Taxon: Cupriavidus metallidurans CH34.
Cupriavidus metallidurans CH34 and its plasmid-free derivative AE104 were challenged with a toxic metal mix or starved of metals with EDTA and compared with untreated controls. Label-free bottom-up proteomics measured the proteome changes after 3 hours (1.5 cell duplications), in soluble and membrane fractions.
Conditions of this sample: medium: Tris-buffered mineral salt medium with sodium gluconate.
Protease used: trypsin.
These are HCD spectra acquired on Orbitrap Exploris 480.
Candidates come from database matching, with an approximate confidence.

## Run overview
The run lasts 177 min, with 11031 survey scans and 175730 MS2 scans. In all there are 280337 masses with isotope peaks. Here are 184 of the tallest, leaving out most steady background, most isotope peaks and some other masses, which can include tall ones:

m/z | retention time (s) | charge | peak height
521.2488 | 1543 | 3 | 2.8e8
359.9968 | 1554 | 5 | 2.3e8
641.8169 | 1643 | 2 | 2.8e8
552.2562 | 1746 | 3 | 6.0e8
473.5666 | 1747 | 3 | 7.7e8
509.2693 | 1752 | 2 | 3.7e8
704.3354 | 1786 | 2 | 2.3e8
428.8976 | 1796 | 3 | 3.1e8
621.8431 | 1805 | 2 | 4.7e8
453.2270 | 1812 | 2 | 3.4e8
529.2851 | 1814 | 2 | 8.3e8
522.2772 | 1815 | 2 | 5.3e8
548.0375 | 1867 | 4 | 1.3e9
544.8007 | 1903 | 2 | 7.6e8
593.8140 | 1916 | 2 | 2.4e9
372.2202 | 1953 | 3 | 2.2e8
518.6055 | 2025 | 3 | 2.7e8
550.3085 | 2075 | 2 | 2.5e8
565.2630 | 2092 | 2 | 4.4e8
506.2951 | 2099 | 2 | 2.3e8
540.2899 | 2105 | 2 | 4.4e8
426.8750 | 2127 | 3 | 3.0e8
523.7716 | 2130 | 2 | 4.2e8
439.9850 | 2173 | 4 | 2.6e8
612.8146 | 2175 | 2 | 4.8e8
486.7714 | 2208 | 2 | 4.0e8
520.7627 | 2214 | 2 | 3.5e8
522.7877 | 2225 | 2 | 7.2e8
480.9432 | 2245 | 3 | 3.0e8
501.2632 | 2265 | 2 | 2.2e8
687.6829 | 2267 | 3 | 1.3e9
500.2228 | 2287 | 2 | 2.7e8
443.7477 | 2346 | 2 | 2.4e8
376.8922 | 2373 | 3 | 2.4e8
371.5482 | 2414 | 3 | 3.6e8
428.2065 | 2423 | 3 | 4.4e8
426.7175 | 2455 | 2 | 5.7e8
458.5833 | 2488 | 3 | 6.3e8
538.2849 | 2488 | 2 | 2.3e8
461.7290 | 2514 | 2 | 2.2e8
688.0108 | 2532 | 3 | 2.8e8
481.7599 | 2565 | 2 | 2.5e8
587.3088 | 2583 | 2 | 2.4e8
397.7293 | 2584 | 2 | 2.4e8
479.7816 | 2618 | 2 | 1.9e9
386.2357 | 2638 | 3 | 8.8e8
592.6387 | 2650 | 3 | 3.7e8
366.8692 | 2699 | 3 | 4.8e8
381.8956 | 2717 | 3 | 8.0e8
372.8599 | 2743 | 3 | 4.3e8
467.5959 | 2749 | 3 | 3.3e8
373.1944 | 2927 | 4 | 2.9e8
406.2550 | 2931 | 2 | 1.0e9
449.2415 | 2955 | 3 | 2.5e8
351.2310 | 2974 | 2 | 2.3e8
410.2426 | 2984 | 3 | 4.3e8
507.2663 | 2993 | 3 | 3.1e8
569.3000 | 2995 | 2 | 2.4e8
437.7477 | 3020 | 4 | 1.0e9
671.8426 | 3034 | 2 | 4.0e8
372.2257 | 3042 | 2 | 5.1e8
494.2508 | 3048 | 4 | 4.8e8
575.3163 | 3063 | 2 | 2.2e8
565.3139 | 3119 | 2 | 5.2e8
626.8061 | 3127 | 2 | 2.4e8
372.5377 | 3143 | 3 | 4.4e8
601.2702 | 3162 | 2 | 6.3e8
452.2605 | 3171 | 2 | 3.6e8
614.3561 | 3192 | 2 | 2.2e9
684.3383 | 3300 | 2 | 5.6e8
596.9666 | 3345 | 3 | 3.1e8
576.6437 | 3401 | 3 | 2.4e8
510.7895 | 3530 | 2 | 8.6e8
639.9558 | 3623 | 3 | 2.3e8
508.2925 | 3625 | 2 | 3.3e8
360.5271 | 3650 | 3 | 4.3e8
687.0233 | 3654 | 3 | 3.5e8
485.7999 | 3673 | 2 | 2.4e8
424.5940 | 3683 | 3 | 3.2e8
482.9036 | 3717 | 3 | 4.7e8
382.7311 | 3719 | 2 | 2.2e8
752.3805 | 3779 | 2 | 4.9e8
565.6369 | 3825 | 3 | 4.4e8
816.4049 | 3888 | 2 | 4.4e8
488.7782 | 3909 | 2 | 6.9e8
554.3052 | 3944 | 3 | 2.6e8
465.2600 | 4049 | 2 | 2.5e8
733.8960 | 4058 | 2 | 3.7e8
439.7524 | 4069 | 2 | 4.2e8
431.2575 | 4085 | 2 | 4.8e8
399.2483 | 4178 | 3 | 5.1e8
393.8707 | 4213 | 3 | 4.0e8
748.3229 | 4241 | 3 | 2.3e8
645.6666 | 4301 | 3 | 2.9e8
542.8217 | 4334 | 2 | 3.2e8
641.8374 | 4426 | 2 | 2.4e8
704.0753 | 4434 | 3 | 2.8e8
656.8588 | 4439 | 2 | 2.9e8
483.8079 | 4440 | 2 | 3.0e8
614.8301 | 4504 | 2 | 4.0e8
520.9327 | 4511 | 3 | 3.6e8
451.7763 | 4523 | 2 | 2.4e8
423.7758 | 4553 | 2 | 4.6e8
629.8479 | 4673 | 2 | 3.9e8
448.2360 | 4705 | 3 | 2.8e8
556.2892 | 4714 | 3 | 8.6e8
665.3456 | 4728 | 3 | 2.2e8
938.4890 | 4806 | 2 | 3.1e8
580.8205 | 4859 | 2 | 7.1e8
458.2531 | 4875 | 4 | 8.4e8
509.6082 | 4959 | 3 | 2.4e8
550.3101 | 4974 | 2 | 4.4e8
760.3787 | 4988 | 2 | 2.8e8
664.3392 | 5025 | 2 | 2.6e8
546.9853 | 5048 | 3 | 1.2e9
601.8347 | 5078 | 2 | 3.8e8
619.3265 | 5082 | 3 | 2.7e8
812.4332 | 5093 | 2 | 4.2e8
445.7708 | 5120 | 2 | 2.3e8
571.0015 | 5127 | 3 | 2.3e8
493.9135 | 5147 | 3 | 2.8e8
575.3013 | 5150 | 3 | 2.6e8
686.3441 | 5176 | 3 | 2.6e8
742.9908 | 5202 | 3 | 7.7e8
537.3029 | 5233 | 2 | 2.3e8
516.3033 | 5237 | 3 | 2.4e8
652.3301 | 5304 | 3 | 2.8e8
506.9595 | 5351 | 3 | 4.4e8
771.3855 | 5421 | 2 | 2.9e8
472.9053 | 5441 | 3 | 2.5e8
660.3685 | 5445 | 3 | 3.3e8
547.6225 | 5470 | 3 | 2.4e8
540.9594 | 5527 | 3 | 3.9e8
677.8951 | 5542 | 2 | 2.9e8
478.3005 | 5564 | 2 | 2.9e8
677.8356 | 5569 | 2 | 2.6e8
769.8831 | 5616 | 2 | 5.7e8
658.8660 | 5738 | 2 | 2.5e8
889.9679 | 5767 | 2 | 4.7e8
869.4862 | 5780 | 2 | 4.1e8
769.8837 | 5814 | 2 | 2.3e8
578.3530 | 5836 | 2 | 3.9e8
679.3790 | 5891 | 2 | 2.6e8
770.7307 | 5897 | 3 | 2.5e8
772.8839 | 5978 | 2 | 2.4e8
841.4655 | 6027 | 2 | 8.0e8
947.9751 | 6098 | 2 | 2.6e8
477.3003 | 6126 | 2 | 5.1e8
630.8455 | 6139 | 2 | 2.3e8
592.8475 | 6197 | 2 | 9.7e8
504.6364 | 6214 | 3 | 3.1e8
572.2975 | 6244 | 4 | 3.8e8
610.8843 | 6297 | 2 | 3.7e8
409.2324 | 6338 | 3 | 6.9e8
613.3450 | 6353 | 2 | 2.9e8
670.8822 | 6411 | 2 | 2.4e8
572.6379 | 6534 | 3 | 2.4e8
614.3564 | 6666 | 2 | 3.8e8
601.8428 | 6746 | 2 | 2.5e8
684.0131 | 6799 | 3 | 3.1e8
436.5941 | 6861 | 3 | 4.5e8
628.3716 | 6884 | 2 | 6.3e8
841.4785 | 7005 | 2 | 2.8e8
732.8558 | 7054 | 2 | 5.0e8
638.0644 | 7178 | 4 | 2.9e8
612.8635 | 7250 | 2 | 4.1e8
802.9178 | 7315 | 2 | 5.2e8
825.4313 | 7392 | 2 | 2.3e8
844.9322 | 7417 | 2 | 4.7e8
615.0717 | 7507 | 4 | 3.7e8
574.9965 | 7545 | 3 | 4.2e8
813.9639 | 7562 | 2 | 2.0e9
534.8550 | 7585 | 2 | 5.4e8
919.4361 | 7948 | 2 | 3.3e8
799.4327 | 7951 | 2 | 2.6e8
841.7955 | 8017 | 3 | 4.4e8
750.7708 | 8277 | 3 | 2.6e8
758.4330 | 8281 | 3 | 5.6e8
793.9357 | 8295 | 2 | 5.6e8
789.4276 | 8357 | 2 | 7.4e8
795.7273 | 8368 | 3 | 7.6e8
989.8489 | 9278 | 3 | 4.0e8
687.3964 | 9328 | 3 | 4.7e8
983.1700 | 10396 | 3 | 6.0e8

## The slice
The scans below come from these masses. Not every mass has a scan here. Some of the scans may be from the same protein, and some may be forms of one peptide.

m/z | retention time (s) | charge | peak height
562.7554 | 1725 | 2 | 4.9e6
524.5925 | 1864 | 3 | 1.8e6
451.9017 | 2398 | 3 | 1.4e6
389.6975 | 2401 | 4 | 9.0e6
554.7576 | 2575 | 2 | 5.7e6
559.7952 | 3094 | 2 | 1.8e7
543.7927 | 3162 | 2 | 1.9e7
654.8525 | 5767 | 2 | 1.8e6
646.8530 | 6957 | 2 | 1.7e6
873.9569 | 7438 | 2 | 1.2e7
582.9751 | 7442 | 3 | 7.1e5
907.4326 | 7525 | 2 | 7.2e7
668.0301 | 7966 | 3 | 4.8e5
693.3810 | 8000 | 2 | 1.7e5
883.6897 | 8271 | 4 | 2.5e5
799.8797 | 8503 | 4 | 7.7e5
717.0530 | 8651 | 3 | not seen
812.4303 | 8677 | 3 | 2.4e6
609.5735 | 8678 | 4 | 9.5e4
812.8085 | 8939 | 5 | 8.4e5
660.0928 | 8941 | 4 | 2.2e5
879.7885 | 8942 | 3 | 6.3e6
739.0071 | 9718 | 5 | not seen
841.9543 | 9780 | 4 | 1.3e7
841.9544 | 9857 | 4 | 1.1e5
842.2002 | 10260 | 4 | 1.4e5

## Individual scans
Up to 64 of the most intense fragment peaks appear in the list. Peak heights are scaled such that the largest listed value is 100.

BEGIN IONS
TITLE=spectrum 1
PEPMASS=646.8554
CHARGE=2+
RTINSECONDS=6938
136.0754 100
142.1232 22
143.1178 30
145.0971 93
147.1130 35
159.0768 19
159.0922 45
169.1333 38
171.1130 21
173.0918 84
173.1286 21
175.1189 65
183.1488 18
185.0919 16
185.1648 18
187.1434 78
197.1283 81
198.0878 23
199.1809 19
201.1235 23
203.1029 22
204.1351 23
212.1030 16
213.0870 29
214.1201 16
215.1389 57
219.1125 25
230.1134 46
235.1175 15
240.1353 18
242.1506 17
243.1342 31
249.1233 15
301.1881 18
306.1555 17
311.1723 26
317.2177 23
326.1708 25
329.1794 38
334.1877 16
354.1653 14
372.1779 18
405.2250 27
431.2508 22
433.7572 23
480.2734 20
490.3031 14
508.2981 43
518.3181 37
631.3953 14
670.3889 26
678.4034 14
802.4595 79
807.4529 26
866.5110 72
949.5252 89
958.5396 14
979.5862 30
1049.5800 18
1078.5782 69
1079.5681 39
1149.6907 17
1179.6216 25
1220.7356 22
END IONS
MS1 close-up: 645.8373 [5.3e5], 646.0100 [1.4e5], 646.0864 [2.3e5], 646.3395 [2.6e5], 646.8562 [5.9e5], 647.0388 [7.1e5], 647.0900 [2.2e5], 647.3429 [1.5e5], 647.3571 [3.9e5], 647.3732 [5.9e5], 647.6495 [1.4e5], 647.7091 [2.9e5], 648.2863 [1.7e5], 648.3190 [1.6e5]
Best match: LTEFGNLLVMR
Conf.: secure, 99%
Source protein: Histidinol-phosphate aminotransferase (hisC, Q1LIA7)
Peaks accounted for:
m/z 175.1189: y1
m/z 187.1434: a2
m/z 197.1283: b2-H2O
m/z 215.1389: b2
m/z 306.1555: y2
m/z 326.1708: b3-H2O
m/z 405.2250: y3
m/z 518.3181: y4
m/z 631.3953: y5
m/z 802.4595: y7
m/z 949.5252: y8
m/z 1078.5782: y9
m/z 1179.6216: y10

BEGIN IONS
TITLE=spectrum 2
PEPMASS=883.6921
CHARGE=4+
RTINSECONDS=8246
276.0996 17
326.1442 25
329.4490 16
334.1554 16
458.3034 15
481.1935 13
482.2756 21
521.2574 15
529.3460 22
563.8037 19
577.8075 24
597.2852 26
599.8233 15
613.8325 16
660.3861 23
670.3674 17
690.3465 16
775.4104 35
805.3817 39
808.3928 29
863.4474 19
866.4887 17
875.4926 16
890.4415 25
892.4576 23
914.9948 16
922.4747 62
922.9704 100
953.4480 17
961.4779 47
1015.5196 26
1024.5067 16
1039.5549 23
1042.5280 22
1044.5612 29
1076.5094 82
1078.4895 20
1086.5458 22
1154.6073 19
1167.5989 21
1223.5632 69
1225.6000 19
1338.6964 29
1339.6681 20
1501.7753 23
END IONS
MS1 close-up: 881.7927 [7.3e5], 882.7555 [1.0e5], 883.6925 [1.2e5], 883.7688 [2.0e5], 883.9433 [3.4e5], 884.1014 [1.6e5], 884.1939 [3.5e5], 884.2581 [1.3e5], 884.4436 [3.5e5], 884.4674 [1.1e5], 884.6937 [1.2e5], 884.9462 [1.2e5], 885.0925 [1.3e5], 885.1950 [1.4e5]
Best match: MAEHKPAIIYLAYPNNPTGNLFDADDMAAIVR
Conf.: probable, 90%
Source protein: Histidinol-phosphate aminotransferase (hisC, Q1LIA7)
Peaks accounted for:
m/z 326.1442: PNN internal
m/z 458.3034: y4
m/z 529.3460: y5
m/z 577.8075: b10^2+
m/z 597.2852: b5
m/z 660.3861: y6
m/z 775.4104: y7
m/z 890.4415: y8
m/z 961.4779: y9
m/z 1076.5094: y10
m/z 1154.6073: b10
m/z 1223.5632: y11
m/z 1501.7753: b13

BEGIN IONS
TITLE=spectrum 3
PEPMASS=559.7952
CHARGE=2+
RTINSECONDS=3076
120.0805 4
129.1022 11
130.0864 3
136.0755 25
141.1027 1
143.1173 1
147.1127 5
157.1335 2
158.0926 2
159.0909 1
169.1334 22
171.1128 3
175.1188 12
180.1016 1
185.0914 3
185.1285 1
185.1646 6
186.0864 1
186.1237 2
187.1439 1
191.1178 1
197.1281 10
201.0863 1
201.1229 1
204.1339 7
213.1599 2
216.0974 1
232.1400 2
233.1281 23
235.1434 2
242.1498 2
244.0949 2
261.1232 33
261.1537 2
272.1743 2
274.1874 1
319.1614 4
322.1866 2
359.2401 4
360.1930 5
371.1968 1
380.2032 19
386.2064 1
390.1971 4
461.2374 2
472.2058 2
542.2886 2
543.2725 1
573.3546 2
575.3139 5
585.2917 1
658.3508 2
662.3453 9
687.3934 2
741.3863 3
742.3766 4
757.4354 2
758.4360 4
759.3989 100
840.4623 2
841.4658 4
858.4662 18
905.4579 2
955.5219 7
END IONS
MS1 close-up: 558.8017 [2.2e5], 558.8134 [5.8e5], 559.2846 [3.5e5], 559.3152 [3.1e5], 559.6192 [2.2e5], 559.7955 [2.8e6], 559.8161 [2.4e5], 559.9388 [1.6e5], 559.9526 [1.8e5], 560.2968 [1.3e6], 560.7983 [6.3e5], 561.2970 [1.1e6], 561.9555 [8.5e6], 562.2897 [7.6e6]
Best match: YPVPSSEALR
Conf.: secure, 99%
Source protein: Histidinol-phosphate aminotransferase (hisC, Q1LIA7)
Peaks accounted for:
m/z 136.0755: Y immonium
m/z 157.1335: AL-CO internal
m/z 158.0926: y1-NH3
m/z 169.1334: PV-CO internal
m/z 175.1188: y1
m/z 185.0914: PS internal
m/z 185.1285: AL internal
m/z 197.1281: PV internal
m/z 201.0863: EA internal
m/z 233.1281: a2
m/z 261.1232: b2
m/z 359.2401: y3
m/z 360.1930: b3
m/z 371.1968: y7-H2O^2+
m/z 380.2032: y7^2+
m/z 472.2058: PSSEA internal
m/z 575.3139: y5
m/z 585.2917: PSSEAL internal
m/z 662.3453: y6
m/z 741.3863: y7-H2O
m/z 742.3766: y7-NH3
m/z 759.3989: y7
m/z 840.4623: y8-H2O
m/z 858.4662: y8
m/z 955.5219: y9

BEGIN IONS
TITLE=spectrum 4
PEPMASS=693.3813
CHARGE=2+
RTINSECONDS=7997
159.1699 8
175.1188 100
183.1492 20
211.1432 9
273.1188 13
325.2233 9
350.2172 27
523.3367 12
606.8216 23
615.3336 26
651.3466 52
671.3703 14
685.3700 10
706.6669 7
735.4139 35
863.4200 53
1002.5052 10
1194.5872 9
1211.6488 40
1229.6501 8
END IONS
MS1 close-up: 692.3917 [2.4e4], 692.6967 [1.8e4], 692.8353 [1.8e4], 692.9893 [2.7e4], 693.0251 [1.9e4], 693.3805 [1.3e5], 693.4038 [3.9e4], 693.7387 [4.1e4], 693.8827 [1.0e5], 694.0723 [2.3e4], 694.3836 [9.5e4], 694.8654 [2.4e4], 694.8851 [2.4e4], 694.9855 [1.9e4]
Best match: GVPLRPDFTLDR
Conf.: probable, 85%
Source protein: Histidinol-phosphate aminotransferase (hisC, Q1LIA7)
Peaks accounted for:
m/z 175.1188: y1
m/z 183.1492: PL-CO internal
m/z 211.1432: PL internal
m/z 273.1188: y2-NH3
m/z 523.3367: b5
m/z 606.8216: y10-NH3^2+
m/z 615.3336: y10^2+
m/z 651.3466: y5
m/z 735.4139: b7
m/z 863.4200: y7
m/z 1002.5052: y8-NH3
m/z 1211.6488: b11
m/z 1229.6501: y10

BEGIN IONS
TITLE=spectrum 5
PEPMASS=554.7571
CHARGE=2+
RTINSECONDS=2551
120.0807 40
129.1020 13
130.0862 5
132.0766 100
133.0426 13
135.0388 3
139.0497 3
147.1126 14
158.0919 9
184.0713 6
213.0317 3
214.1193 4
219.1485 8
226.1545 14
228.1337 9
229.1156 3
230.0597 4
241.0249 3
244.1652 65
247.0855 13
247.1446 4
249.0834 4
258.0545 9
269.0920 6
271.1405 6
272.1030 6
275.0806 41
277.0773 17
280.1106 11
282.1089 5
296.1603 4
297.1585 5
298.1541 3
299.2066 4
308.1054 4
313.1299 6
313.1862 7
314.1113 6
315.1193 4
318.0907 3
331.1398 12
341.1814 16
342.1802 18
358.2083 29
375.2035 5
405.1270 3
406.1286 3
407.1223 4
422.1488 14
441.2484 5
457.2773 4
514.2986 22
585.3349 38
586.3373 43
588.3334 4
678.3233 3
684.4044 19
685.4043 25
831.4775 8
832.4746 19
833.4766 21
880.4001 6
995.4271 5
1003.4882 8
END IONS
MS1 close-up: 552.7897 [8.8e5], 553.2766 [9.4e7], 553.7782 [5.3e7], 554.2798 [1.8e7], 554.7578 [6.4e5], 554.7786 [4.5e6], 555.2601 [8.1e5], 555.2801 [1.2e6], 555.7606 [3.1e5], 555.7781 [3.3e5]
Best match: LDAMENPYR
Conf.: probable, 90%
Source protein: Histidinol-phosphate aminotransferase (hisC, Q1LIA7)
Peaks accounted for:
m/z 158.0919: y1-NH3
m/z 229.1156: b2
m/z 678.3233: y5
m/z 880.4001: y7
m/z 995.4271: y8
Another precursor seems to contribute: NC(cam)FVAGVNPK (2+), giving y1 147.1126, y2 244.1652, b2 275.0806, y3 358.2083, b3 422.1488, y4 457.2773, y5 514.2986, y6 585.3349, y7 684.4044, y8 831.4775

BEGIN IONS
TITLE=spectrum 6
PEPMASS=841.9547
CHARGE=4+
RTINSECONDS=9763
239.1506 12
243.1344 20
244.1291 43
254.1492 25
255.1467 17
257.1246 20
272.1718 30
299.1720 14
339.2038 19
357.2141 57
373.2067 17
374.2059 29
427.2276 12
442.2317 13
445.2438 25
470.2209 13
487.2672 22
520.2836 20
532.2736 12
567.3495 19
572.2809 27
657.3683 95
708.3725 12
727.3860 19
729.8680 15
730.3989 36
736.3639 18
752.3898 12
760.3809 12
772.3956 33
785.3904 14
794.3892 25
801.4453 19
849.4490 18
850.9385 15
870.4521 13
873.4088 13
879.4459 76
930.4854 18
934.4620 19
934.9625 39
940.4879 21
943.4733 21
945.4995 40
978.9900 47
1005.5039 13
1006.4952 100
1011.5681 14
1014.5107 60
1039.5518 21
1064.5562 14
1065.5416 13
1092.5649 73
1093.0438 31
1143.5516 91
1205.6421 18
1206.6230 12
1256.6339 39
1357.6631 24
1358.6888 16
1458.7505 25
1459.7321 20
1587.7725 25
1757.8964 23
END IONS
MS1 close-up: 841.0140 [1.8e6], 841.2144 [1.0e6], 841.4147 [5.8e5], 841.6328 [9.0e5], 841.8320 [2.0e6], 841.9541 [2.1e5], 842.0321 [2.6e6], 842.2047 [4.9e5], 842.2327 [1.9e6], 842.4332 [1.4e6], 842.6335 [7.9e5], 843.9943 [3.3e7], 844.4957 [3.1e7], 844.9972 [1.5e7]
Best match: VRPPYNVNVLTEATALFALEHVAVLDDQAAK
Conf.: uncertain, 60%
Source protein: Histidinol-phosphate aminotransferase (hisC, Q1LIA7), if the peptide is right
Peaks accounted for:
m/z 239.1506: b2-NH3
m/z 520.2836: b9^2+
m/z 532.2736: y5
m/z 727.3860: b6
m/z 760.3809: y7
m/z 930.4854: y9
m/z 940.4879: b8
m/z 1011.5681: a9
m/z 1039.5518: b9
Another precursor seems to contribute: DKIPLYASGFLTDGTLEAQGVAAQGLETTLHYADGLTNPR (5+), giving b2 244.1291, y2 272.1718, b3 357.2141, b5 567.3495, y6 657.3683, y7 772.3956, b7 801.4453, b9 945.4995, y9 1006.4952, b10 1092.5649, y10 1143.5516, y11 1256.6339, y14 1587.7725

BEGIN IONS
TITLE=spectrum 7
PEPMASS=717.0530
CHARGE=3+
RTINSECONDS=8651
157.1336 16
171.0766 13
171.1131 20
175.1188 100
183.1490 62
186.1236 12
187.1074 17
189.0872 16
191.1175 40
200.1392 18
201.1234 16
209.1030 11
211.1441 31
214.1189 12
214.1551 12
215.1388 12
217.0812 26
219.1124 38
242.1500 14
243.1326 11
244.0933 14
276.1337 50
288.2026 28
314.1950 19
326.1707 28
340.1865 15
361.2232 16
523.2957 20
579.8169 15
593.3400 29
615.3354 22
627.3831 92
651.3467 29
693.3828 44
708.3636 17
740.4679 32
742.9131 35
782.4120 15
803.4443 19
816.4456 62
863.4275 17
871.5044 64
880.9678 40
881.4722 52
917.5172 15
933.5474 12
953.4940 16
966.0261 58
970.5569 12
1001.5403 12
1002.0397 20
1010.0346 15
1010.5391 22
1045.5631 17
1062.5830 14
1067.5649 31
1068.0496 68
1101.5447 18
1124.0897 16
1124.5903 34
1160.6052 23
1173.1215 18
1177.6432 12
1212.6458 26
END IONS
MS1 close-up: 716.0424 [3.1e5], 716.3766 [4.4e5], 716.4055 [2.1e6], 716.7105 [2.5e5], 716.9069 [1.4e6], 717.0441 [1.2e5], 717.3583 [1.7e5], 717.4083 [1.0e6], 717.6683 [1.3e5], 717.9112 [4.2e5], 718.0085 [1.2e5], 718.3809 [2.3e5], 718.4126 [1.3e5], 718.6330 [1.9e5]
Compared with scan 4, this peptide measures about 763.39 Da heavier. Recurring here: scan 4's y1, y5, y7 and y10^2+.
Best match: FAGLEFVGVPLRPDFTLDR
Conf.: secure, 99%
Source protein: Histidinol-phosphate aminotransferase (hisC, Q1LIA7)
Peaks accounted for:
m/z 175.1188: y1
m/z 191.1175: a2
m/z 219.1124: b2
m/z 242.1500: AGL internal
m/z 276.1337: b3
m/z 615.3354: y10^2+
m/z 651.3467: y5
m/z 693.3828: y12^2+
m/z 742.9131: y13^2+
m/z 816.4456: y14^2+
m/z 863.4275: y7
m/z 880.9678: y15^2+
m/z 881.4722: y15^2+ isotope
m/z 966.0261: y17^2+
m/z 1001.5403: y18^2+
m/z 1002.0397: y18^2+ isotope
m/z 1212.6458: y10-NH3

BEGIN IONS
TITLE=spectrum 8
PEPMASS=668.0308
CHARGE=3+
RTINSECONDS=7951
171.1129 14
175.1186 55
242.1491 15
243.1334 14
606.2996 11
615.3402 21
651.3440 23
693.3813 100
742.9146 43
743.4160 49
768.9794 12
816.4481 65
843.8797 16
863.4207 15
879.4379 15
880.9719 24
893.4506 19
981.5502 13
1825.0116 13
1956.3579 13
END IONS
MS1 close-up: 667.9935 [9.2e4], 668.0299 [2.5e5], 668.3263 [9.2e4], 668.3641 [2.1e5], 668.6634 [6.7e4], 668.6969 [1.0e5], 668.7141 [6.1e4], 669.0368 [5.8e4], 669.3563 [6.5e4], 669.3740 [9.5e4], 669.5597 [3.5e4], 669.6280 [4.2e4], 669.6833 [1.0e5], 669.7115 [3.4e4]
Relative to scan 7, this peptide measures about 147.07 Da lighter. The peaks in common include that scan's y1, y5, y7, y10^2+, y12^2+, y13^2+, y14^2+ and y15^2+.
Best match: AGLEFVGVPLRPDFTLDR
Conf.: probable, 90%
Source protein: Histidinol-phosphate aminotransferase (hisC, Q1LIA7)
Peaks accounted for:
m/z 171.1129: GL internal
m/z 175.1186: y1
m/z 242.1491: b3
m/z 243.1334: LE internal
m/z 615.3402: y10^2+
m/z 651.3440: y5
m/z 693.3813: y12^2+
m/z 742.9146: y13^2+
m/z 743.4160: y13^2+ isotope
m/z 816.4481: y14^2+
m/z 863.4207: y7
m/z 880.9719: y15^2+

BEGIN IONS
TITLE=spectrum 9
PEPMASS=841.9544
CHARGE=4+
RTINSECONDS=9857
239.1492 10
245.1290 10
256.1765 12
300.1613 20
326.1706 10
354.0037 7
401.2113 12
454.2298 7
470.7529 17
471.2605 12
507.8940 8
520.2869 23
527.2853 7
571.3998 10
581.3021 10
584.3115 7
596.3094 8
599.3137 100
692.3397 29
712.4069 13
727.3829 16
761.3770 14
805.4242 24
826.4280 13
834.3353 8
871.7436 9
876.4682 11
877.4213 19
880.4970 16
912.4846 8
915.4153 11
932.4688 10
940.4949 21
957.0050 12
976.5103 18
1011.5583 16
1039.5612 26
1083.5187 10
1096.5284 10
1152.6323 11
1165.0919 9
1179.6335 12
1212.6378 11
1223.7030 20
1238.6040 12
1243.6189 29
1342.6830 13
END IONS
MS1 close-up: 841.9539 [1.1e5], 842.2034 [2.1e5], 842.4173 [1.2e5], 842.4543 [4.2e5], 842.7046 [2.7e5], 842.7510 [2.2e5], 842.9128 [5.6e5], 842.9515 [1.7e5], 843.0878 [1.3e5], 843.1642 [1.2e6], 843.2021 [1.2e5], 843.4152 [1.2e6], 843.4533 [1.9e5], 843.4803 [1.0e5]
Best match: VRPPYNVNVLTEATALFALEHVAVLDDQAAK
Conf.: uncertain, 60%
Source protein: Histidinol-phosphate aminotransferase (hisC, Q1LIA7), if the peptide is right
Peaks accounted for:
m/z 239.1492: b2-NH3
m/z 256.1765: b2
m/z 470.7529: b8^2+
m/z 520.2869: b9^2+
m/z 596.3094: b5-NH3
m/z 727.3829: b6
m/z 805.4242: y15-NH3^2+
m/z 912.4846: y9-H2O
m/z 940.4949: b8
m/z 1011.5583: y10-H2O
m/z 1039.5612: b9
m/z 1152.6323: b10

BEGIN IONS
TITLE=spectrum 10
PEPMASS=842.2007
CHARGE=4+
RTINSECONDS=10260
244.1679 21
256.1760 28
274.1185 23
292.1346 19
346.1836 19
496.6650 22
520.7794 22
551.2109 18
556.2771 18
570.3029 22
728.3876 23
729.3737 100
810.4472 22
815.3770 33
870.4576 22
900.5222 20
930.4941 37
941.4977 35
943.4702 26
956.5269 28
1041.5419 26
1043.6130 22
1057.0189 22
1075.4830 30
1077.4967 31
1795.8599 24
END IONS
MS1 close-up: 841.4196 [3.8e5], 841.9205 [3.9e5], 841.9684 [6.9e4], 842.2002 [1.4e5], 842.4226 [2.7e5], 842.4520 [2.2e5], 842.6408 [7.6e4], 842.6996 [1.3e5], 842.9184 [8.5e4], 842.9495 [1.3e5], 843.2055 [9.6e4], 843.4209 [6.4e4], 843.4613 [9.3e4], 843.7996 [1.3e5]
Best match: VRPPYN(deam)VNVLTEATALFALEHVAVLDDQAAK
Conf.: uncertain, 40%
Lower-ranked matches: VRPPYNVN(deam)VLTEATALFALEHVAVLDDQAAK, outside chance, 15%
The site of the modification is ambiguous.
Source protein: Histidinol-phosphate aminotransferase (hisC, Q1LIA7), if the peptide is right
Peaks accounted for, assuming the first:
m/z 256.1760: b2
m/z 520.7794: b9^2+
m/z 870.4576: b16^2+
m/z 930.4941: y9
m/z 941.4977: b8
m/z 956.5269: y18^2+

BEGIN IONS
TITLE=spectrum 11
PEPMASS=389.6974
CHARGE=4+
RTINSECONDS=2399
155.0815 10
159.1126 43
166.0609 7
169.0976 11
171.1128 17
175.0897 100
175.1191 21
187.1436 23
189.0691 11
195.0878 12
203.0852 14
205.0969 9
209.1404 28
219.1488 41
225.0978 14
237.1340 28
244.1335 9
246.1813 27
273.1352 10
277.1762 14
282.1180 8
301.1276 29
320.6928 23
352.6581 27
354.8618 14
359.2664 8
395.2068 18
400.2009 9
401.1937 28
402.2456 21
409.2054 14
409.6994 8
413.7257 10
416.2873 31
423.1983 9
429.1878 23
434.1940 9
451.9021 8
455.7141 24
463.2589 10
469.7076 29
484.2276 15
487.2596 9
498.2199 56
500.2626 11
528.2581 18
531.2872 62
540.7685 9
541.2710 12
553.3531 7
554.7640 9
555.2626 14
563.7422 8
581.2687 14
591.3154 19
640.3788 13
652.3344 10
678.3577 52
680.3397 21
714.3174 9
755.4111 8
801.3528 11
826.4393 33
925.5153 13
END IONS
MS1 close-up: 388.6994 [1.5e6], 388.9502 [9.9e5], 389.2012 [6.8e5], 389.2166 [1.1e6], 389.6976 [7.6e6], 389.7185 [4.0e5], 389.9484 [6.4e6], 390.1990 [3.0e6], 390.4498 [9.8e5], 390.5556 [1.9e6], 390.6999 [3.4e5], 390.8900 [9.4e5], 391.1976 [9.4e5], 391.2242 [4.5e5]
Best match: AMGAYHVADSHGLVK
Conf.: secure, 99%
Source protein: Histidinol-phosphate aminotransferase (hisC, Q1LIA7)
Peaks accounted for:
m/z 175.0897: a2
m/z 203.0852: b2
m/z 246.1813: y2
m/z 277.1762: y5^2+
m/z 282.1180: SHG internal
m/z 320.6928: y6^2+
m/z 354.8618: y10^3+
m/z 359.2664: y3
m/z 395.2068: SHGL internal
m/z 400.2009: YHV internal
m/z 401.1937: b8^2+
m/z 413.7257: y8^2+
m/z 416.2873: y4
m/z 423.1983: HVAD internal
m/z 429.1878: GAYH internal
m/z 451.9021: y13^3+
m/z 463.2589: y9^2+
m/z 640.3788: y6
m/z 755.4111: y7
m/z 826.4393: y8
m/z 925.5153: y9

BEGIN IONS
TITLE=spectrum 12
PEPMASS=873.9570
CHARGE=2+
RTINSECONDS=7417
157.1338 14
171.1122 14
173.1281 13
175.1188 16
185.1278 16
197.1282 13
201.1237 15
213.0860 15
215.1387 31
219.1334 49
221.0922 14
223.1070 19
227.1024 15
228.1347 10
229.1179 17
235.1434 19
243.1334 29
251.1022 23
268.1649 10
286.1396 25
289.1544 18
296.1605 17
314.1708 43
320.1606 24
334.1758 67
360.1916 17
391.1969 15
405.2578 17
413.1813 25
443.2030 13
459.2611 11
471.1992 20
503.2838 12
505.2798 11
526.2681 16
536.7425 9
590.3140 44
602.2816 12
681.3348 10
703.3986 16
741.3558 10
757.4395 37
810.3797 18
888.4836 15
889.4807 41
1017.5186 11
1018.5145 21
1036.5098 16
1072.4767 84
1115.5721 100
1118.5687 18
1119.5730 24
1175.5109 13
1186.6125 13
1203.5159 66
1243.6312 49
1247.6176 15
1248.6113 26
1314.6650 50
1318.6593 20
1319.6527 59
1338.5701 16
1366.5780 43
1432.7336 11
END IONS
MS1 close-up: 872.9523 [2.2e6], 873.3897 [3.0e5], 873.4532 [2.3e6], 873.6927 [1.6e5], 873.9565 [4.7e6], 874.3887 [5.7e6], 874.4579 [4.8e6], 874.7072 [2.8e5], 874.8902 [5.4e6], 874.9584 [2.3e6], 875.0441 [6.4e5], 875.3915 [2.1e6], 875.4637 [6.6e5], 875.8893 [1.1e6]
Best match: LGYVAGAPEWLSQLDK
Conf.: secure, 99%
Source protein: Histidinol-phosphate aminotransferase (hisC, Q1LIA7)
Peaks accounted for:
m/z 171.1122: b2
m/z 228.1347: VAG internal
m/z 320.1606: GYV internal
m/z 334.1758: b3
m/z 391.1969: GYVA internal
m/z 413.1813: PEW internal
m/z 503.2838: y4
m/z 526.2681: PEWL internal
m/z 590.3140: y5
m/z 703.3986: y6
m/z 741.3558: PEWLSQ internal
m/z 889.4807: y7
m/z 1018.5145: y8
m/z 1115.5721: y9
m/z 1186.6125: y10
m/z 1243.6312: y11
m/z 1314.6650: y12
Another precursor seems to contribute: MTTHPIEFDMYYSL (2+), giving y2 219.1334, b4 471.1992, b6 681.3348, b7 810.3797, b9 1072.4767, b10 1203.5159, b11 1366.5780

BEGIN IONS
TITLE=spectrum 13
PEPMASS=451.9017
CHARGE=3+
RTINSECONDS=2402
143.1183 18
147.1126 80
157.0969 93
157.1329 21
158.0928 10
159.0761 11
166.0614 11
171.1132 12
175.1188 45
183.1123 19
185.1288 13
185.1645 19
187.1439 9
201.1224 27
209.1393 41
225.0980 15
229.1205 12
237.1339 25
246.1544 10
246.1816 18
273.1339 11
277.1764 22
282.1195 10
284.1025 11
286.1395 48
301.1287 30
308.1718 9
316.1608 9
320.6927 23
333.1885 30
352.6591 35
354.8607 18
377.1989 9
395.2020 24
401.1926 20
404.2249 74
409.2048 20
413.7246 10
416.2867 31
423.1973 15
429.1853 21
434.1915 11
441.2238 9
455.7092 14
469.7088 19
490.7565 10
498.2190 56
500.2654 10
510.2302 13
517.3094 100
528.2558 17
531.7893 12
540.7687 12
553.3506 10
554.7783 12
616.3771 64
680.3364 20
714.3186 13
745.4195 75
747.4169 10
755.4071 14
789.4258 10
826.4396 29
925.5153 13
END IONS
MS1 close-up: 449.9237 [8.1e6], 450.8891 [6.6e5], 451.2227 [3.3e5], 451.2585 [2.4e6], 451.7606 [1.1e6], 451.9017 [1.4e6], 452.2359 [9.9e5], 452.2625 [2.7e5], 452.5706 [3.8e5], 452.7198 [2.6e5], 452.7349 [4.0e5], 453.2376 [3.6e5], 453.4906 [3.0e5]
Compared with scan 11, this peptide measures about 202.08 Da lighter. Recurring here: that scan's y4, y5^2+, y6^2+, y7, y8, y8^2+, y9 and y10^3+.
Best match: GAYHVADSHGLVK
Conf.: secure, 99%
Source protein: Histidinol-phosphate aminotransferase (hisC, Q1LIA7)
Peaks accounted for:
m/z 147.1126: y1
m/z 246.1816: y2
m/z 277.1764: y5^2+
m/z 282.1195: SHG internal
m/z 286.1395: VAD internal
m/z 308.1718: HVA internal
m/z 320.6927: y6^2+
m/z 354.8607: y10^3+
m/z 395.2020: SHGL internal
m/z 401.1926: a4
m/z 413.7246: y8^2+
m/z 416.2867: y4
m/z 423.1973: HVAD internal
m/z 429.1853: b4
m/z 469.7088: b9^2+
m/z 498.2190: b10^2+
m/z 500.2654: a5
m/z 528.2558: b5
m/z 531.7893: y10^2+
m/z 553.3506: y5
m/z 714.3186: b7
m/z 755.4071: y7
m/z 826.4396: y8
m/z 925.5153: y9

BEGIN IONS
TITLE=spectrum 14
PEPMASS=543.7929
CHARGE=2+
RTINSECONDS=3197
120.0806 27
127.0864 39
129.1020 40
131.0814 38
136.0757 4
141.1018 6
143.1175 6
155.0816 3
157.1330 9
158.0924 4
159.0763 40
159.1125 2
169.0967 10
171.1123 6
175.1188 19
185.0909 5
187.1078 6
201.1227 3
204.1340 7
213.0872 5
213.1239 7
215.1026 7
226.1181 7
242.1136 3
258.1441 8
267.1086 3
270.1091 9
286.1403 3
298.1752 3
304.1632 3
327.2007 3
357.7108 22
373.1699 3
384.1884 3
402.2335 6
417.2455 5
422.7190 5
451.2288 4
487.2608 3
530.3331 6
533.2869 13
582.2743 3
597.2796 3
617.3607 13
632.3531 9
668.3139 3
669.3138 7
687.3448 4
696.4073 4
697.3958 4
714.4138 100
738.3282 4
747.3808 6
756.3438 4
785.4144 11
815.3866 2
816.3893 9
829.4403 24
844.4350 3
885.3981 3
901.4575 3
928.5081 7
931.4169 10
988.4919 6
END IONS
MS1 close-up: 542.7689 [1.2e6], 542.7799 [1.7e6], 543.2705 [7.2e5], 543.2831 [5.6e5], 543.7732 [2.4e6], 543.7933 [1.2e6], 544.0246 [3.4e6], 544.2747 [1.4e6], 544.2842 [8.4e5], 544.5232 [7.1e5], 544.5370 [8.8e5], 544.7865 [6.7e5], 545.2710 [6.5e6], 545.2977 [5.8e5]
Best match: SAVDPSLIER
Conf.: secure, 99%
Source protein: Histidinol-phosphate aminotransferase (hisC, Q1LIA7)
Peaks accounted for:
m/z 131.0814: a2
m/z 143.1175: AV-CO internal
m/z 158.0924: y1-NH3
m/z 159.0763: b2
m/z 171.1123: AV internal
m/z 175.1188: y1
m/z 185.0909: PS internal
m/z 187.1078: VD-CO internal
m/z 201.1227: SL internal
m/z 213.0872: DP internal
m/z 215.1026: VD internal
m/z 258.1441: b3
m/z 286.1403: AVD internal
m/z 298.1752: PSL internal
m/z 304.1632: y2
m/z 357.7108: y6^2+
m/z 373.1699: b4
m/z 417.2455: y3
m/z 530.3331: y4
m/z 617.3607: y5
m/z 696.4073: y6-H2O
m/z 714.4138: y6
m/z 829.4403: y7
m/z 928.5081: y8

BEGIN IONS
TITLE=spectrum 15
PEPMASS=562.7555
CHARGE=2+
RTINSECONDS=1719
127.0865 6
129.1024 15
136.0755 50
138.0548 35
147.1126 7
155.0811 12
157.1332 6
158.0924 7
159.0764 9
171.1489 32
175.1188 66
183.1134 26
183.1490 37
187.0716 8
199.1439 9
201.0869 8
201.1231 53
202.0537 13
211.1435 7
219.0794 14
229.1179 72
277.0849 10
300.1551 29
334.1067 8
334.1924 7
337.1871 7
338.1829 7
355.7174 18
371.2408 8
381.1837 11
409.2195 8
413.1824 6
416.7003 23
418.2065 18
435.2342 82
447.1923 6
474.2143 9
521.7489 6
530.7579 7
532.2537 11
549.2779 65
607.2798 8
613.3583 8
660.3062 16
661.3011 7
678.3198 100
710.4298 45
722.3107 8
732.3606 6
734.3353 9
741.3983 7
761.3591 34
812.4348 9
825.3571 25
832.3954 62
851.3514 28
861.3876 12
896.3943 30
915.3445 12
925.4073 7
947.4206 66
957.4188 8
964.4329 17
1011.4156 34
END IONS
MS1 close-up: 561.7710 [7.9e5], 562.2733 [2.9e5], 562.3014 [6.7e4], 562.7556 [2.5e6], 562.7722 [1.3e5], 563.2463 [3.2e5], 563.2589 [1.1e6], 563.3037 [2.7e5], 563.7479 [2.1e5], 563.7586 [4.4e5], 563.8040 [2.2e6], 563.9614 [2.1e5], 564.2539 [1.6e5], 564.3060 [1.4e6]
Against scan 5, the neutral mass is about 16.00 Da heavier. The peaks in common include scan 5's b2 and y5. Shifted by that mass: that scan's y7 to 896.3943, y8 to 1011.4156.
Best match: LDAM(ox)ENPYR
Conf.: secure, 99%
Source protein: Histidinol-phosphate aminotransferase (hisC, Q1LIA7)
Peaks accounted for:
m/z 136.0755: Y immonium
m/z 158.0924: y1-NH3
m/z 159.0764: DA-CO internal
m/z 175.1188: y1
m/z 187.0716: DA internal
m/z 201.1231: a2
m/z 219.0794: AM(ox) internal
m/z 229.1179: b2
m/z 277.0849: M(ox)E internal
m/z 300.1551: b3
m/z 334.1067: DAM(ox) internal
m/z 338.1829: y2
m/z 381.1837: y6-CH4SO^2+
m/z 413.1824: y6^2+
m/z 418.2065: y3-NH3
m/z 435.2342: y3
m/z 447.1923: b4
m/z 530.7579: precursor-CH4SO^2+
m/z 532.2537: y4-NH3
m/z 549.2779: y4
m/z 660.3062: y5-H2O
m/z 661.3011: y5-NH3
m/z 678.3198: y5
m/z 761.3591: y6-CH4SO
m/z 825.3571: y6
m/z 832.3954: y7-CH4SO
m/z 896.3943: y7
m/z 947.4206: y8-CH4SO
m/z 1011.4156: y8

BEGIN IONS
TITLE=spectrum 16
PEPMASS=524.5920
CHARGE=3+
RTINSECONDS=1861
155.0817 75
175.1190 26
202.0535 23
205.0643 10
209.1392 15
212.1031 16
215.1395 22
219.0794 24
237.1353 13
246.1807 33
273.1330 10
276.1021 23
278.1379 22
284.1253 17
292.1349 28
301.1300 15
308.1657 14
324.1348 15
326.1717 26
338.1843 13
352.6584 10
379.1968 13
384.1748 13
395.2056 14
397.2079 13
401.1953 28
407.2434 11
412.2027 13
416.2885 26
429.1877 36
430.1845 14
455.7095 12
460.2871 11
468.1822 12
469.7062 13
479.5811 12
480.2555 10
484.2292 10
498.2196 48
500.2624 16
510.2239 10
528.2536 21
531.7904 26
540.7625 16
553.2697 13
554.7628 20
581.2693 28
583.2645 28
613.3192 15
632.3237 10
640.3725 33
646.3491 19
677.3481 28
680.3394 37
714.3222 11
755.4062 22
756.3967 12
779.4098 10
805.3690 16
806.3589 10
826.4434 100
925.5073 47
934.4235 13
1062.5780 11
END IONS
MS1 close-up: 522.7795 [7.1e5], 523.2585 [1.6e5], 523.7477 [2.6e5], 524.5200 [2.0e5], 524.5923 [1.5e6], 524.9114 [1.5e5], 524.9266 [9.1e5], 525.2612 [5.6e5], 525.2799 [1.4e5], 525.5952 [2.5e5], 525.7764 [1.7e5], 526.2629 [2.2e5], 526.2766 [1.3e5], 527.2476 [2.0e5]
Against scan 11, the neutral mass is about 15.99 Da heavier. The peaks in common include that scan's y2, y4, y6, y7, y8 and y9. Moved by the same mass: that scan's b2 to 219.0794.
Best match: AM(ox)GAYHVADSHGLVK
Conf.: secure, 99%
Source protein: Histidinol-phosphate aminotransferase (hisC, Q1LIA7)
Peaks accounted for:
m/z 155.0817: b2-CH4SO
m/z 212.1031: b3-CH4SO
m/z 219.0794: b2
m/z 246.1807: y2
m/z 276.1021: b3
m/z 324.1348: b6^2+
m/z 395.2056: SHGL internal
m/z 407.2434: HGLV internal
m/z 416.2885: y4
m/z 429.1877: GAYH internal
m/z 510.2239: b10^2+
m/z 531.7904: y10^2+
m/z 583.2645: b6-CH4SO
m/z 613.3192: y11^2+
m/z 640.3725: y6
m/z 677.3481: y13^2+
m/z 755.4062: y7
m/z 826.4434: y8
m/z 925.5073: y9
m/z 1062.5780: y10

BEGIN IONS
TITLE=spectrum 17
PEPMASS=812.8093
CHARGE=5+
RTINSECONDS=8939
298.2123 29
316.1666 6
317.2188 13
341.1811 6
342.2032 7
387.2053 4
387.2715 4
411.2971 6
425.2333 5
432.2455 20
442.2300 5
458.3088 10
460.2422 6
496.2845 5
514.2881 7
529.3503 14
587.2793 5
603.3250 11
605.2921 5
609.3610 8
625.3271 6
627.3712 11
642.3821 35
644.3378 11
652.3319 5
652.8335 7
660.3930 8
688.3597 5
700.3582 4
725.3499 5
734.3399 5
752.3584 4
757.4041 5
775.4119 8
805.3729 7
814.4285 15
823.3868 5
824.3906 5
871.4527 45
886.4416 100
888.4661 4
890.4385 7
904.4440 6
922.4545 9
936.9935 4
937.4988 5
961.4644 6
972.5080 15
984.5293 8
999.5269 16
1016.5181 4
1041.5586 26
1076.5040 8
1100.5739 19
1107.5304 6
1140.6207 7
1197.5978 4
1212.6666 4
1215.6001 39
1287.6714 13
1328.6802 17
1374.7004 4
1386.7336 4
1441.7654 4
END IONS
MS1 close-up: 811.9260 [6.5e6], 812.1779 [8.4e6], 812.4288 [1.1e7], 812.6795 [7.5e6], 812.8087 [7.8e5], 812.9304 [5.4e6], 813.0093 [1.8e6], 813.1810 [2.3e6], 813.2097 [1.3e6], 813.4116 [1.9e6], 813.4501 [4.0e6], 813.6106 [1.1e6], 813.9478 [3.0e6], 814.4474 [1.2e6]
Relative to scan 2, the neutral mass is about 528.27 Da heavier. Shared peaks include scan 2's y4, y5, y6, y7, y8 and y10.
Best match: AAMLAAMAEHKPAIIYLAYPNNPTGNLFDADDMAAIVR
Conf.: uncertain, 60%
Source protein: Histidinol-phosphate aminotransferase (hisC, Q1LIA7), if the peptide is right
Peaks accounted for:
m/z 387.2053: b4
m/z 387.2715: y3
m/z 458.3088: y4
m/z 529.3503: y5
m/z 660.3930: y6
m/z 757.4041: y7-H2O
m/z 775.4119: y7
m/z 890.4385: y8
m/z 1076.5040: y10
Another precursor seems to contribute: ALLLDTLPADWLER (2+), giving b3 298.2123, b4 411.2971, y4 603.3250, b6 627.3712, y7 886.4416, y8 999.5269, y9 1100.5739, y10 1215.6001, y11 1328.6802, y12 1441.7654

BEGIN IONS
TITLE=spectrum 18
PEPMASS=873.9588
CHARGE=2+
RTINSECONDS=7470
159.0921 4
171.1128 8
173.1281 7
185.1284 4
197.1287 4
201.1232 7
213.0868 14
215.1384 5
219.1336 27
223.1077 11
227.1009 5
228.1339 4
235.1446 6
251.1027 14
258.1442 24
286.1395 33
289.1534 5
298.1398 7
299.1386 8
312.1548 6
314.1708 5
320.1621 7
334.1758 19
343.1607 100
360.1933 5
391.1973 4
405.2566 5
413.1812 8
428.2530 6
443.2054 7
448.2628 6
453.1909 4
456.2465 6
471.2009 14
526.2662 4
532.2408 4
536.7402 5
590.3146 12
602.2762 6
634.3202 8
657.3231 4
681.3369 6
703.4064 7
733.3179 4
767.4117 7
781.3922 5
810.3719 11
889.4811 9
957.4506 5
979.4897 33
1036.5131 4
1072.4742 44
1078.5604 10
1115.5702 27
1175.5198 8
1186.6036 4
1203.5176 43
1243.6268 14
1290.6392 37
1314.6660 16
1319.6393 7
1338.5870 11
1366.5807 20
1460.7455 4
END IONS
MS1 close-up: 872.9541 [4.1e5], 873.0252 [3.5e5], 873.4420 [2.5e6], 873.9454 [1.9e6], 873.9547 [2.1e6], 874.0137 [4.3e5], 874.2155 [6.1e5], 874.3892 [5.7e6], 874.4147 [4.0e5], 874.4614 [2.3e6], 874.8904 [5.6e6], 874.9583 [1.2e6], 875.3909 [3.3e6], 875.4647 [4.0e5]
The same precursor as scan 12. Shared peaks include that scan's b3, y5, y6, y7, y9, y10, y11 and y12.
Best match: LGYVAGAPEWLSQLDK
Conf.: secure, 99%
Source protein: Histidinol-phosphate aminotransferase (hisC, Q1LIA7)
Peaks accounted for:
m/z 159.0921: W immonium
m/z 171.1128: b2
m/z 334.1758: b3
m/z 590.3146: y5
m/z 703.4064: y6
m/z 889.4811: y7
m/z 1115.5702: y9
m/z 1186.6036: y10
m/z 1243.6268: y11
m/z 1314.6660: y12
Another precursor seems to contribute: MTTHPIEFDMYYSL (2+), giving y2 219.1336, b4 471.2009, b6 681.3369, b8 957.4506, b9 1072.4742, b10 1203.5176, b11 1366.5807

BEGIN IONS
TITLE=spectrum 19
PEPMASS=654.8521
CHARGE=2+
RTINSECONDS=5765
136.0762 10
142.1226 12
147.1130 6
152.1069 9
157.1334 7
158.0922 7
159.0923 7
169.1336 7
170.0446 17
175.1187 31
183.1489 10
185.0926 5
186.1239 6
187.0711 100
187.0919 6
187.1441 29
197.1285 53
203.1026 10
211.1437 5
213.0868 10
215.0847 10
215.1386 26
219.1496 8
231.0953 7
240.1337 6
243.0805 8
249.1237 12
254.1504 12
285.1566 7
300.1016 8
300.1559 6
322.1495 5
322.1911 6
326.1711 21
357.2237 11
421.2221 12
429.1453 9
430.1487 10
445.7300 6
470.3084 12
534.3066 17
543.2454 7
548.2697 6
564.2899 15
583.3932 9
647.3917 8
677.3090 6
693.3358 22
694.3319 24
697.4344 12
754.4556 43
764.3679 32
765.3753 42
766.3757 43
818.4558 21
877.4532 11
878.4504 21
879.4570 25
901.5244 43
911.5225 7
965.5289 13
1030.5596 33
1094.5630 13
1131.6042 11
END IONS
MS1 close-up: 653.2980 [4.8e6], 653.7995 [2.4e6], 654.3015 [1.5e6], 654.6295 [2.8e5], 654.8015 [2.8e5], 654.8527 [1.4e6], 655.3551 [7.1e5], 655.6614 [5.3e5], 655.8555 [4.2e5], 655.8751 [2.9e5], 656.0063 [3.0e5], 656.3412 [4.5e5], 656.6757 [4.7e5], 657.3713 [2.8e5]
Against scan 1, the neutral mass is about 15.99 Da heavier. The peaks in common include that scan's b2 and y1. Shifted by that mass: that scan's y2 to 322.1495, y3 to 421.2221, y4 to 534.3066, y5 to 647.3917, y7 to 818.4558.
Best match: LTEFGNLLVM(ox)R
Conf.: secure, 99%
Source protein: Histidinol-phosphate aminotransferase (hisC, Q1LIA7)
Peaks accounted for:
m/z 158.0922: y1-NH3
m/z 175.1187: y1
m/z 187.1441: a2
m/z 197.1285: b2-H2O
m/z 215.1386: b2
m/z 285.1566: GNL internal
m/z 322.1495: y2
m/z 326.1711: b3-H2O
m/z 357.2237: y3-CH4SO
m/z 421.2221: y3
m/z 470.3084: y4-CH4SO
m/z 534.3066: y4
m/z 548.2697: b5
m/z 583.3932: y5-CH4SO
m/z 647.3917: y5
m/z 697.4344: y6-CH4SO
m/z 754.4556: y7-CH4SO
m/z 818.4558: y7
m/z 901.5244: y8-CH4SO
m/z 965.5289: y8
m/z 1030.5596: y9-CH4SO
m/z 1094.5630: y9

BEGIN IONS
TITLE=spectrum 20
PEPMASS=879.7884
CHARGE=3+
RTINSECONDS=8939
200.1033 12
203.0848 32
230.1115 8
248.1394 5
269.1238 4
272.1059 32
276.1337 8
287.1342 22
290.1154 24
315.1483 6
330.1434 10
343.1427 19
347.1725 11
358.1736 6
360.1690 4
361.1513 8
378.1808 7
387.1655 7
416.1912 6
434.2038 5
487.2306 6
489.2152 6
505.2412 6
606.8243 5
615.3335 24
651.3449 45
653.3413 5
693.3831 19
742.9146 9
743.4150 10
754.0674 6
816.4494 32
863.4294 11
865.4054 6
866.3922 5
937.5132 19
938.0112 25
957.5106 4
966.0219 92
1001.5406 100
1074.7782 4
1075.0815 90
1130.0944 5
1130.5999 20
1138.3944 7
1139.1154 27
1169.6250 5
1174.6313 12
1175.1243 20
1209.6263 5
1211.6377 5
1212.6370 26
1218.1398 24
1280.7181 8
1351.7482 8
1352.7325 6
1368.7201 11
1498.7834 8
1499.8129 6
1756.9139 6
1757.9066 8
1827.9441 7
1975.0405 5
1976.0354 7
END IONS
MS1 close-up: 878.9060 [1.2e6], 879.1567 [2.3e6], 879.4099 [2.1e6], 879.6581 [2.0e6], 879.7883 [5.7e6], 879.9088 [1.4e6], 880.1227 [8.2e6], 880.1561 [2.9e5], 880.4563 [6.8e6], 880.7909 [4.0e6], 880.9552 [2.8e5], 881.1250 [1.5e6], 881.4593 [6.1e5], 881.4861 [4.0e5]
Relative to scan 7, the neutral mass is about 488.21 Da heavier. Recurring here: scan 7's y5, y7, y10^2+, y12^2+, y13^2+, y14^2+, y17^2+ and y18^2+.
Best match: AMSAQFAGLEFVGVPLRPDFTLDR
Conf.: secure, 99%
Source protein: Histidinol-phosphate aminotransferase (hisC, Q1LIA7)
Peaks accounted for:
m/z 200.1033: AQ internal
m/z 203.0848: b2
m/z 248.1394: QF-CO internal
m/z 269.1238: SAQ-H2O internal
m/z 272.1059: b3-H2O
m/z 276.1337: QF internal
m/z 287.1342: SAQ internal
m/z 290.1154: b3
m/z 343.1427: b4-H2O
m/z 347.1725: AQF internal
m/z 361.1513: b4
m/z 434.2038: SAQF internal
m/z 489.2152: b5
m/z 606.8243: y10-NH3^2+
m/z 615.3335: y10^2+
m/z 651.3449: y5
m/z 693.3831: y12^2+
m/z 742.9146: y13^2+
m/z 743.4150: y13^2+ isotope
m/z 816.4494: y14^2+
m/z 863.4294: y7
m/z 937.5132: y16^2+
m/z 938.0112: y16^2+ isotope
m/z 957.5106: y17-NH3^2+
m/z 966.0219: y17^2+
m/z 1001.5406: y18^2+
m/z 1075.0815: y19^2+
m/z 1130.0944: y20-H2O^2+
m/z 1130.5999: y20-NH3^2+
m/z 1139.1154: y20^2+
m/z 1174.6313: b22^2+
m/z 1175.1243: b22^2+ isotope
m/z 1209.6263: y22-NH3^2+
m/z 1211.6377: y10-H2O
m/z 1212.6370: y10-NH3
m/z 1218.1398: y22^2+
m/z 1368.7201: y12-NH3
m/z 1756.9139: b17-H2O
m/z 1757.9066: b17-NH3

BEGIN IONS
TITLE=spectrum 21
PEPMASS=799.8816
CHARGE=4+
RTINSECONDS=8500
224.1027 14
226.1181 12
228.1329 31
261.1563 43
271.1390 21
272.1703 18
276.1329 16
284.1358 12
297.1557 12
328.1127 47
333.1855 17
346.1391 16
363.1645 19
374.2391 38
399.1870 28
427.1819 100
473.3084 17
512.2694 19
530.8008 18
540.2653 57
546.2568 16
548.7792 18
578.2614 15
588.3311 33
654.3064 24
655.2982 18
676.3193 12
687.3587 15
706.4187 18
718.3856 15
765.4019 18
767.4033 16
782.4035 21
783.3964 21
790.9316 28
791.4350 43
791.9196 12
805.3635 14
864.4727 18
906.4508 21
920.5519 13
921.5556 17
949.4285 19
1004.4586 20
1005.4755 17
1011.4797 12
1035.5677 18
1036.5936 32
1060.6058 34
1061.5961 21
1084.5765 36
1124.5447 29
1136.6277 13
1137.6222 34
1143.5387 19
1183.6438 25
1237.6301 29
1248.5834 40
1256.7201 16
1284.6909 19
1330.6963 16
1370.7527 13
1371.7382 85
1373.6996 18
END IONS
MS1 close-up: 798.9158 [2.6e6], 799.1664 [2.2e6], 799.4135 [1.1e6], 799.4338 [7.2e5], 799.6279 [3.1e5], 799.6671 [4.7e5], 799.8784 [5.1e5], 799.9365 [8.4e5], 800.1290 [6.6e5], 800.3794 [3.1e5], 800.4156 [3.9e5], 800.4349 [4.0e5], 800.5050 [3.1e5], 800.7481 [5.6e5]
Best match: AAQGEVC(cam)QSLVVVDEAYQPFAQESWMPR isolated at M+1
Conf.: probable, 85%
Source protein: Histidinol-phosphate aminotransferase (hisC, Q1LIA7)
Peaks accounted for:
m/z 271.1390: b3
m/z 272.1703: y2
m/z 676.3193: y5
m/z 805.3635: y6
m/z 1004.4586: y8
m/z 1124.5447: y19-NH3^2+
m/z 1143.5387: b11
m/z 1248.5834: y10

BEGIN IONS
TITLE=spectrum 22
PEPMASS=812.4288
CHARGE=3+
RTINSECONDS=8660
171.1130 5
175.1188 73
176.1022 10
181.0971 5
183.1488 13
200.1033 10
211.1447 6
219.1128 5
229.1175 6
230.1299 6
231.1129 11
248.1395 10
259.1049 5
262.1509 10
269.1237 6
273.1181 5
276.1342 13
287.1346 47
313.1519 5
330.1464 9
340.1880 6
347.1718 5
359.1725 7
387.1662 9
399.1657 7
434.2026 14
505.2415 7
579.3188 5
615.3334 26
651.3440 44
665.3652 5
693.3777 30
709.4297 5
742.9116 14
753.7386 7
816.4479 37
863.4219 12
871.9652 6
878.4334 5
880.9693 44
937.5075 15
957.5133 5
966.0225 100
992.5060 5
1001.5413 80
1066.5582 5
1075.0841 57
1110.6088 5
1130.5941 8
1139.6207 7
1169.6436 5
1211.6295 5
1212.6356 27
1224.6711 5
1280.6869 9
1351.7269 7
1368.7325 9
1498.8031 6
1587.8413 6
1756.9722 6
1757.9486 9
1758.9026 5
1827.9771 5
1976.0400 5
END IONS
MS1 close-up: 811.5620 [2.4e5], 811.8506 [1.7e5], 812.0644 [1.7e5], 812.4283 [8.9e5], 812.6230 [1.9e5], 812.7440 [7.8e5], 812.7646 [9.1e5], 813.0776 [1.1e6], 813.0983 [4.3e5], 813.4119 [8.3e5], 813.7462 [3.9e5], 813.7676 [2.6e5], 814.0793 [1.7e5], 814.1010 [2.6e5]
Relative to scan 20, the neutral mass is about 202.08 Da lighter. The peaks in common include that scan's y10^2+, y12^2+, y13^2+, y14^2+, y16^2+, y17^2+, y18^2+ and y19^2+. Shifted by that mass: scan 20's b5 to 287.1346 (b3 here).
Best match: SAQFAGLEFVGVPLRPDFTLDR
Conf.: secure, 99%
Source protein: Histidinol-phosphate aminotransferase (hisC, Q1LIA7)
Peaks accounted for:
m/z 171.1130: GL internal
m/z 175.1188: y1
m/z 183.1488: PL-CO internal
m/z 200.1033: AQ internal
m/z 211.1447: PL internal
m/z 219.1128: FA internal
m/z 229.1175: LD internal
m/z 248.1395: QF-CO internal
m/z 269.1237: b3-H2O
m/z 273.1181: y2-NH3
m/z 276.1342: QF internal
m/z 287.1346: b3
m/z 347.1718: AQF internal
m/z 434.2026: b4
m/z 505.2415: b5
m/z 615.3334: y10^2+
m/z 651.3440: y5
m/z 693.3777: y12^2+
m/z 742.9116: y13^2+
m/z 816.4479: y14^2+
m/z 863.4219: y7
m/z 871.9652: y15-H2O^2+
m/z 880.9693: y15^2+
m/z 937.5075: y16^2+
m/z 966.0225: y17^2+
m/z 1001.5413: y18^2+
m/z 1066.5582: y19-NH3^2+
m/z 1075.0841: y19^2+
m/z 1130.5941: y20-NH3^2+
m/z 1212.6356: y10-NH3
m/z 1368.7325: y12-NH3

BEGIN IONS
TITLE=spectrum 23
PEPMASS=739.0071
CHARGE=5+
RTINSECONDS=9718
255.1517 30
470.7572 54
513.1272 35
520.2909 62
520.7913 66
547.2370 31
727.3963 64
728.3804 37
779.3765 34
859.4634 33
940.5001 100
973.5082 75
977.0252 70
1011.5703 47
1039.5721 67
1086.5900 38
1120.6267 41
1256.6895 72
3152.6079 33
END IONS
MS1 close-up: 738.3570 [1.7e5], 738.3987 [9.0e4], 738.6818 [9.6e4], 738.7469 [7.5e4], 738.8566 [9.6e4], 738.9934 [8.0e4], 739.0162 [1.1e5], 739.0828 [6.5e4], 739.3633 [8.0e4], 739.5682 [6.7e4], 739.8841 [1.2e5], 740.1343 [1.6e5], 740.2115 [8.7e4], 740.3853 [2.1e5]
Best match: VRPPYNVNVLTEATALFALEHVAVLDDQAAK(cam)LR
Conf.: outside chance, 35%
Source protein: Histidinol-phosphate aminotransferase (hisC, Q1LIA7), if the peptide is right
Peaks accounted for:
m/z 470.7572: b8^2+
m/z 520.2909: b9^2+
m/z 520.7913: b9^2+ isotope
m/z 727.3963: b6
m/z 859.4634: y15-NH3^2+
m/z 940.5001: b8
m/z 973.5082: y8
m/z 977.0252: y17^2+
m/z 1011.5703: a9
m/z 1039.5721: b9
m/z 1086.5900: y9
m/z 1256.6895: y11

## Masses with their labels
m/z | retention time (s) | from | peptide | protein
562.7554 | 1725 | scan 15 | LDAM(ox)ENPYR | hisC
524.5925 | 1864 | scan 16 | AM(ox)GAYHVADSHGLVK | hisC
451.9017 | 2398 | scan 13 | GAYHVADSHGLVK | hisC
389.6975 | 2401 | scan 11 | AMGAYHVADSHGLVK | hisC
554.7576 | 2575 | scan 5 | LDAMENPYR | hisC
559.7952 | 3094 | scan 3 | YPVPSSEALR | hisC
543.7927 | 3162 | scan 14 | SAVDPSLIER | hisC
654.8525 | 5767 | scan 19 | LTEFGNLLVM(ox)R | hisC
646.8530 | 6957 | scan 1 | LTEFGNLLVMR | hisC
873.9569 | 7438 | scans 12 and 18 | LGYVAGAPEWLSQLDK | hisC
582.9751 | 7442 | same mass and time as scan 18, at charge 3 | LGYVAGAPEWLSQLDK | hisC
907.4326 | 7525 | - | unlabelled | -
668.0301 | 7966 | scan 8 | AGLEFVGVPLRPDFTLDR | hisC
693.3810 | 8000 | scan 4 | GVPLRPDFTLDR | hisC
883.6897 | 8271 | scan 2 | MAEHKPAIIYLAYPNNPTGNLFDADDMAAIVR | hisC
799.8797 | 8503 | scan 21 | AAQGEVC(cam)QSLVVVDEAYQPFAQESWMPR isolated at M+1 | hisC
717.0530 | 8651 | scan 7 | FAGLEFVGVPLRPDFTLDR | hisC
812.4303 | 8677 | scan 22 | SAQFAGLEFVGVPLRPDFTLDR | hisC
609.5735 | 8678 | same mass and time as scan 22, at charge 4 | SAQFAGLEFVGVPLRPDFTLDR | hisC
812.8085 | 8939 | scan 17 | AAMLAAMAEHKPAIIYLAYPNNPTGNLFDADDMAAIVR (uncertain) | hisC, if the peptide is right
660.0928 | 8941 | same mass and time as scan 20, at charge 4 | AMSAQFAGLEFVGVPLRPDFTLDR | hisC
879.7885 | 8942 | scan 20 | AMSAQFAGLEFVGVPLRPDFTLDR | hisC
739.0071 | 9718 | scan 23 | VRPPYNVNVLTEATALFALEHVAVLDDQAAK(cam)LR (only a guess) | hisC, if the peptide is right
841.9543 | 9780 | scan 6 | VRPPYNVNVLTEATALFALEHVAVLDDQAAK (uncertain) | hisC, if the peptide is right
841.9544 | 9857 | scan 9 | VRPPYNVNVLTEATALFALEHVAVLDDQAAK (uncertain) | hisC, if the peptide is right
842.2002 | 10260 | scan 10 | VRPPYN(deam)VNVLTEATALFALEHVAVLDDQAAK (only a guess) | hisC, if the peptide is right

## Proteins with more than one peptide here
- Scans 1, 2, 3, 4, 5, 7, 8, 11, 12, 13, 14, 15, 16, 18, 19, 20, 21 and 22: 14 peptides of Histidinol-phosphate aminotransferase (hisC, Q1LIA7). These scans cover residues 2-11, 19-42, 63-72, 122-145, 152-222 and 234-249 of its 366 residues. Scans 6, 9, 10, 17 and 23 may belong here too.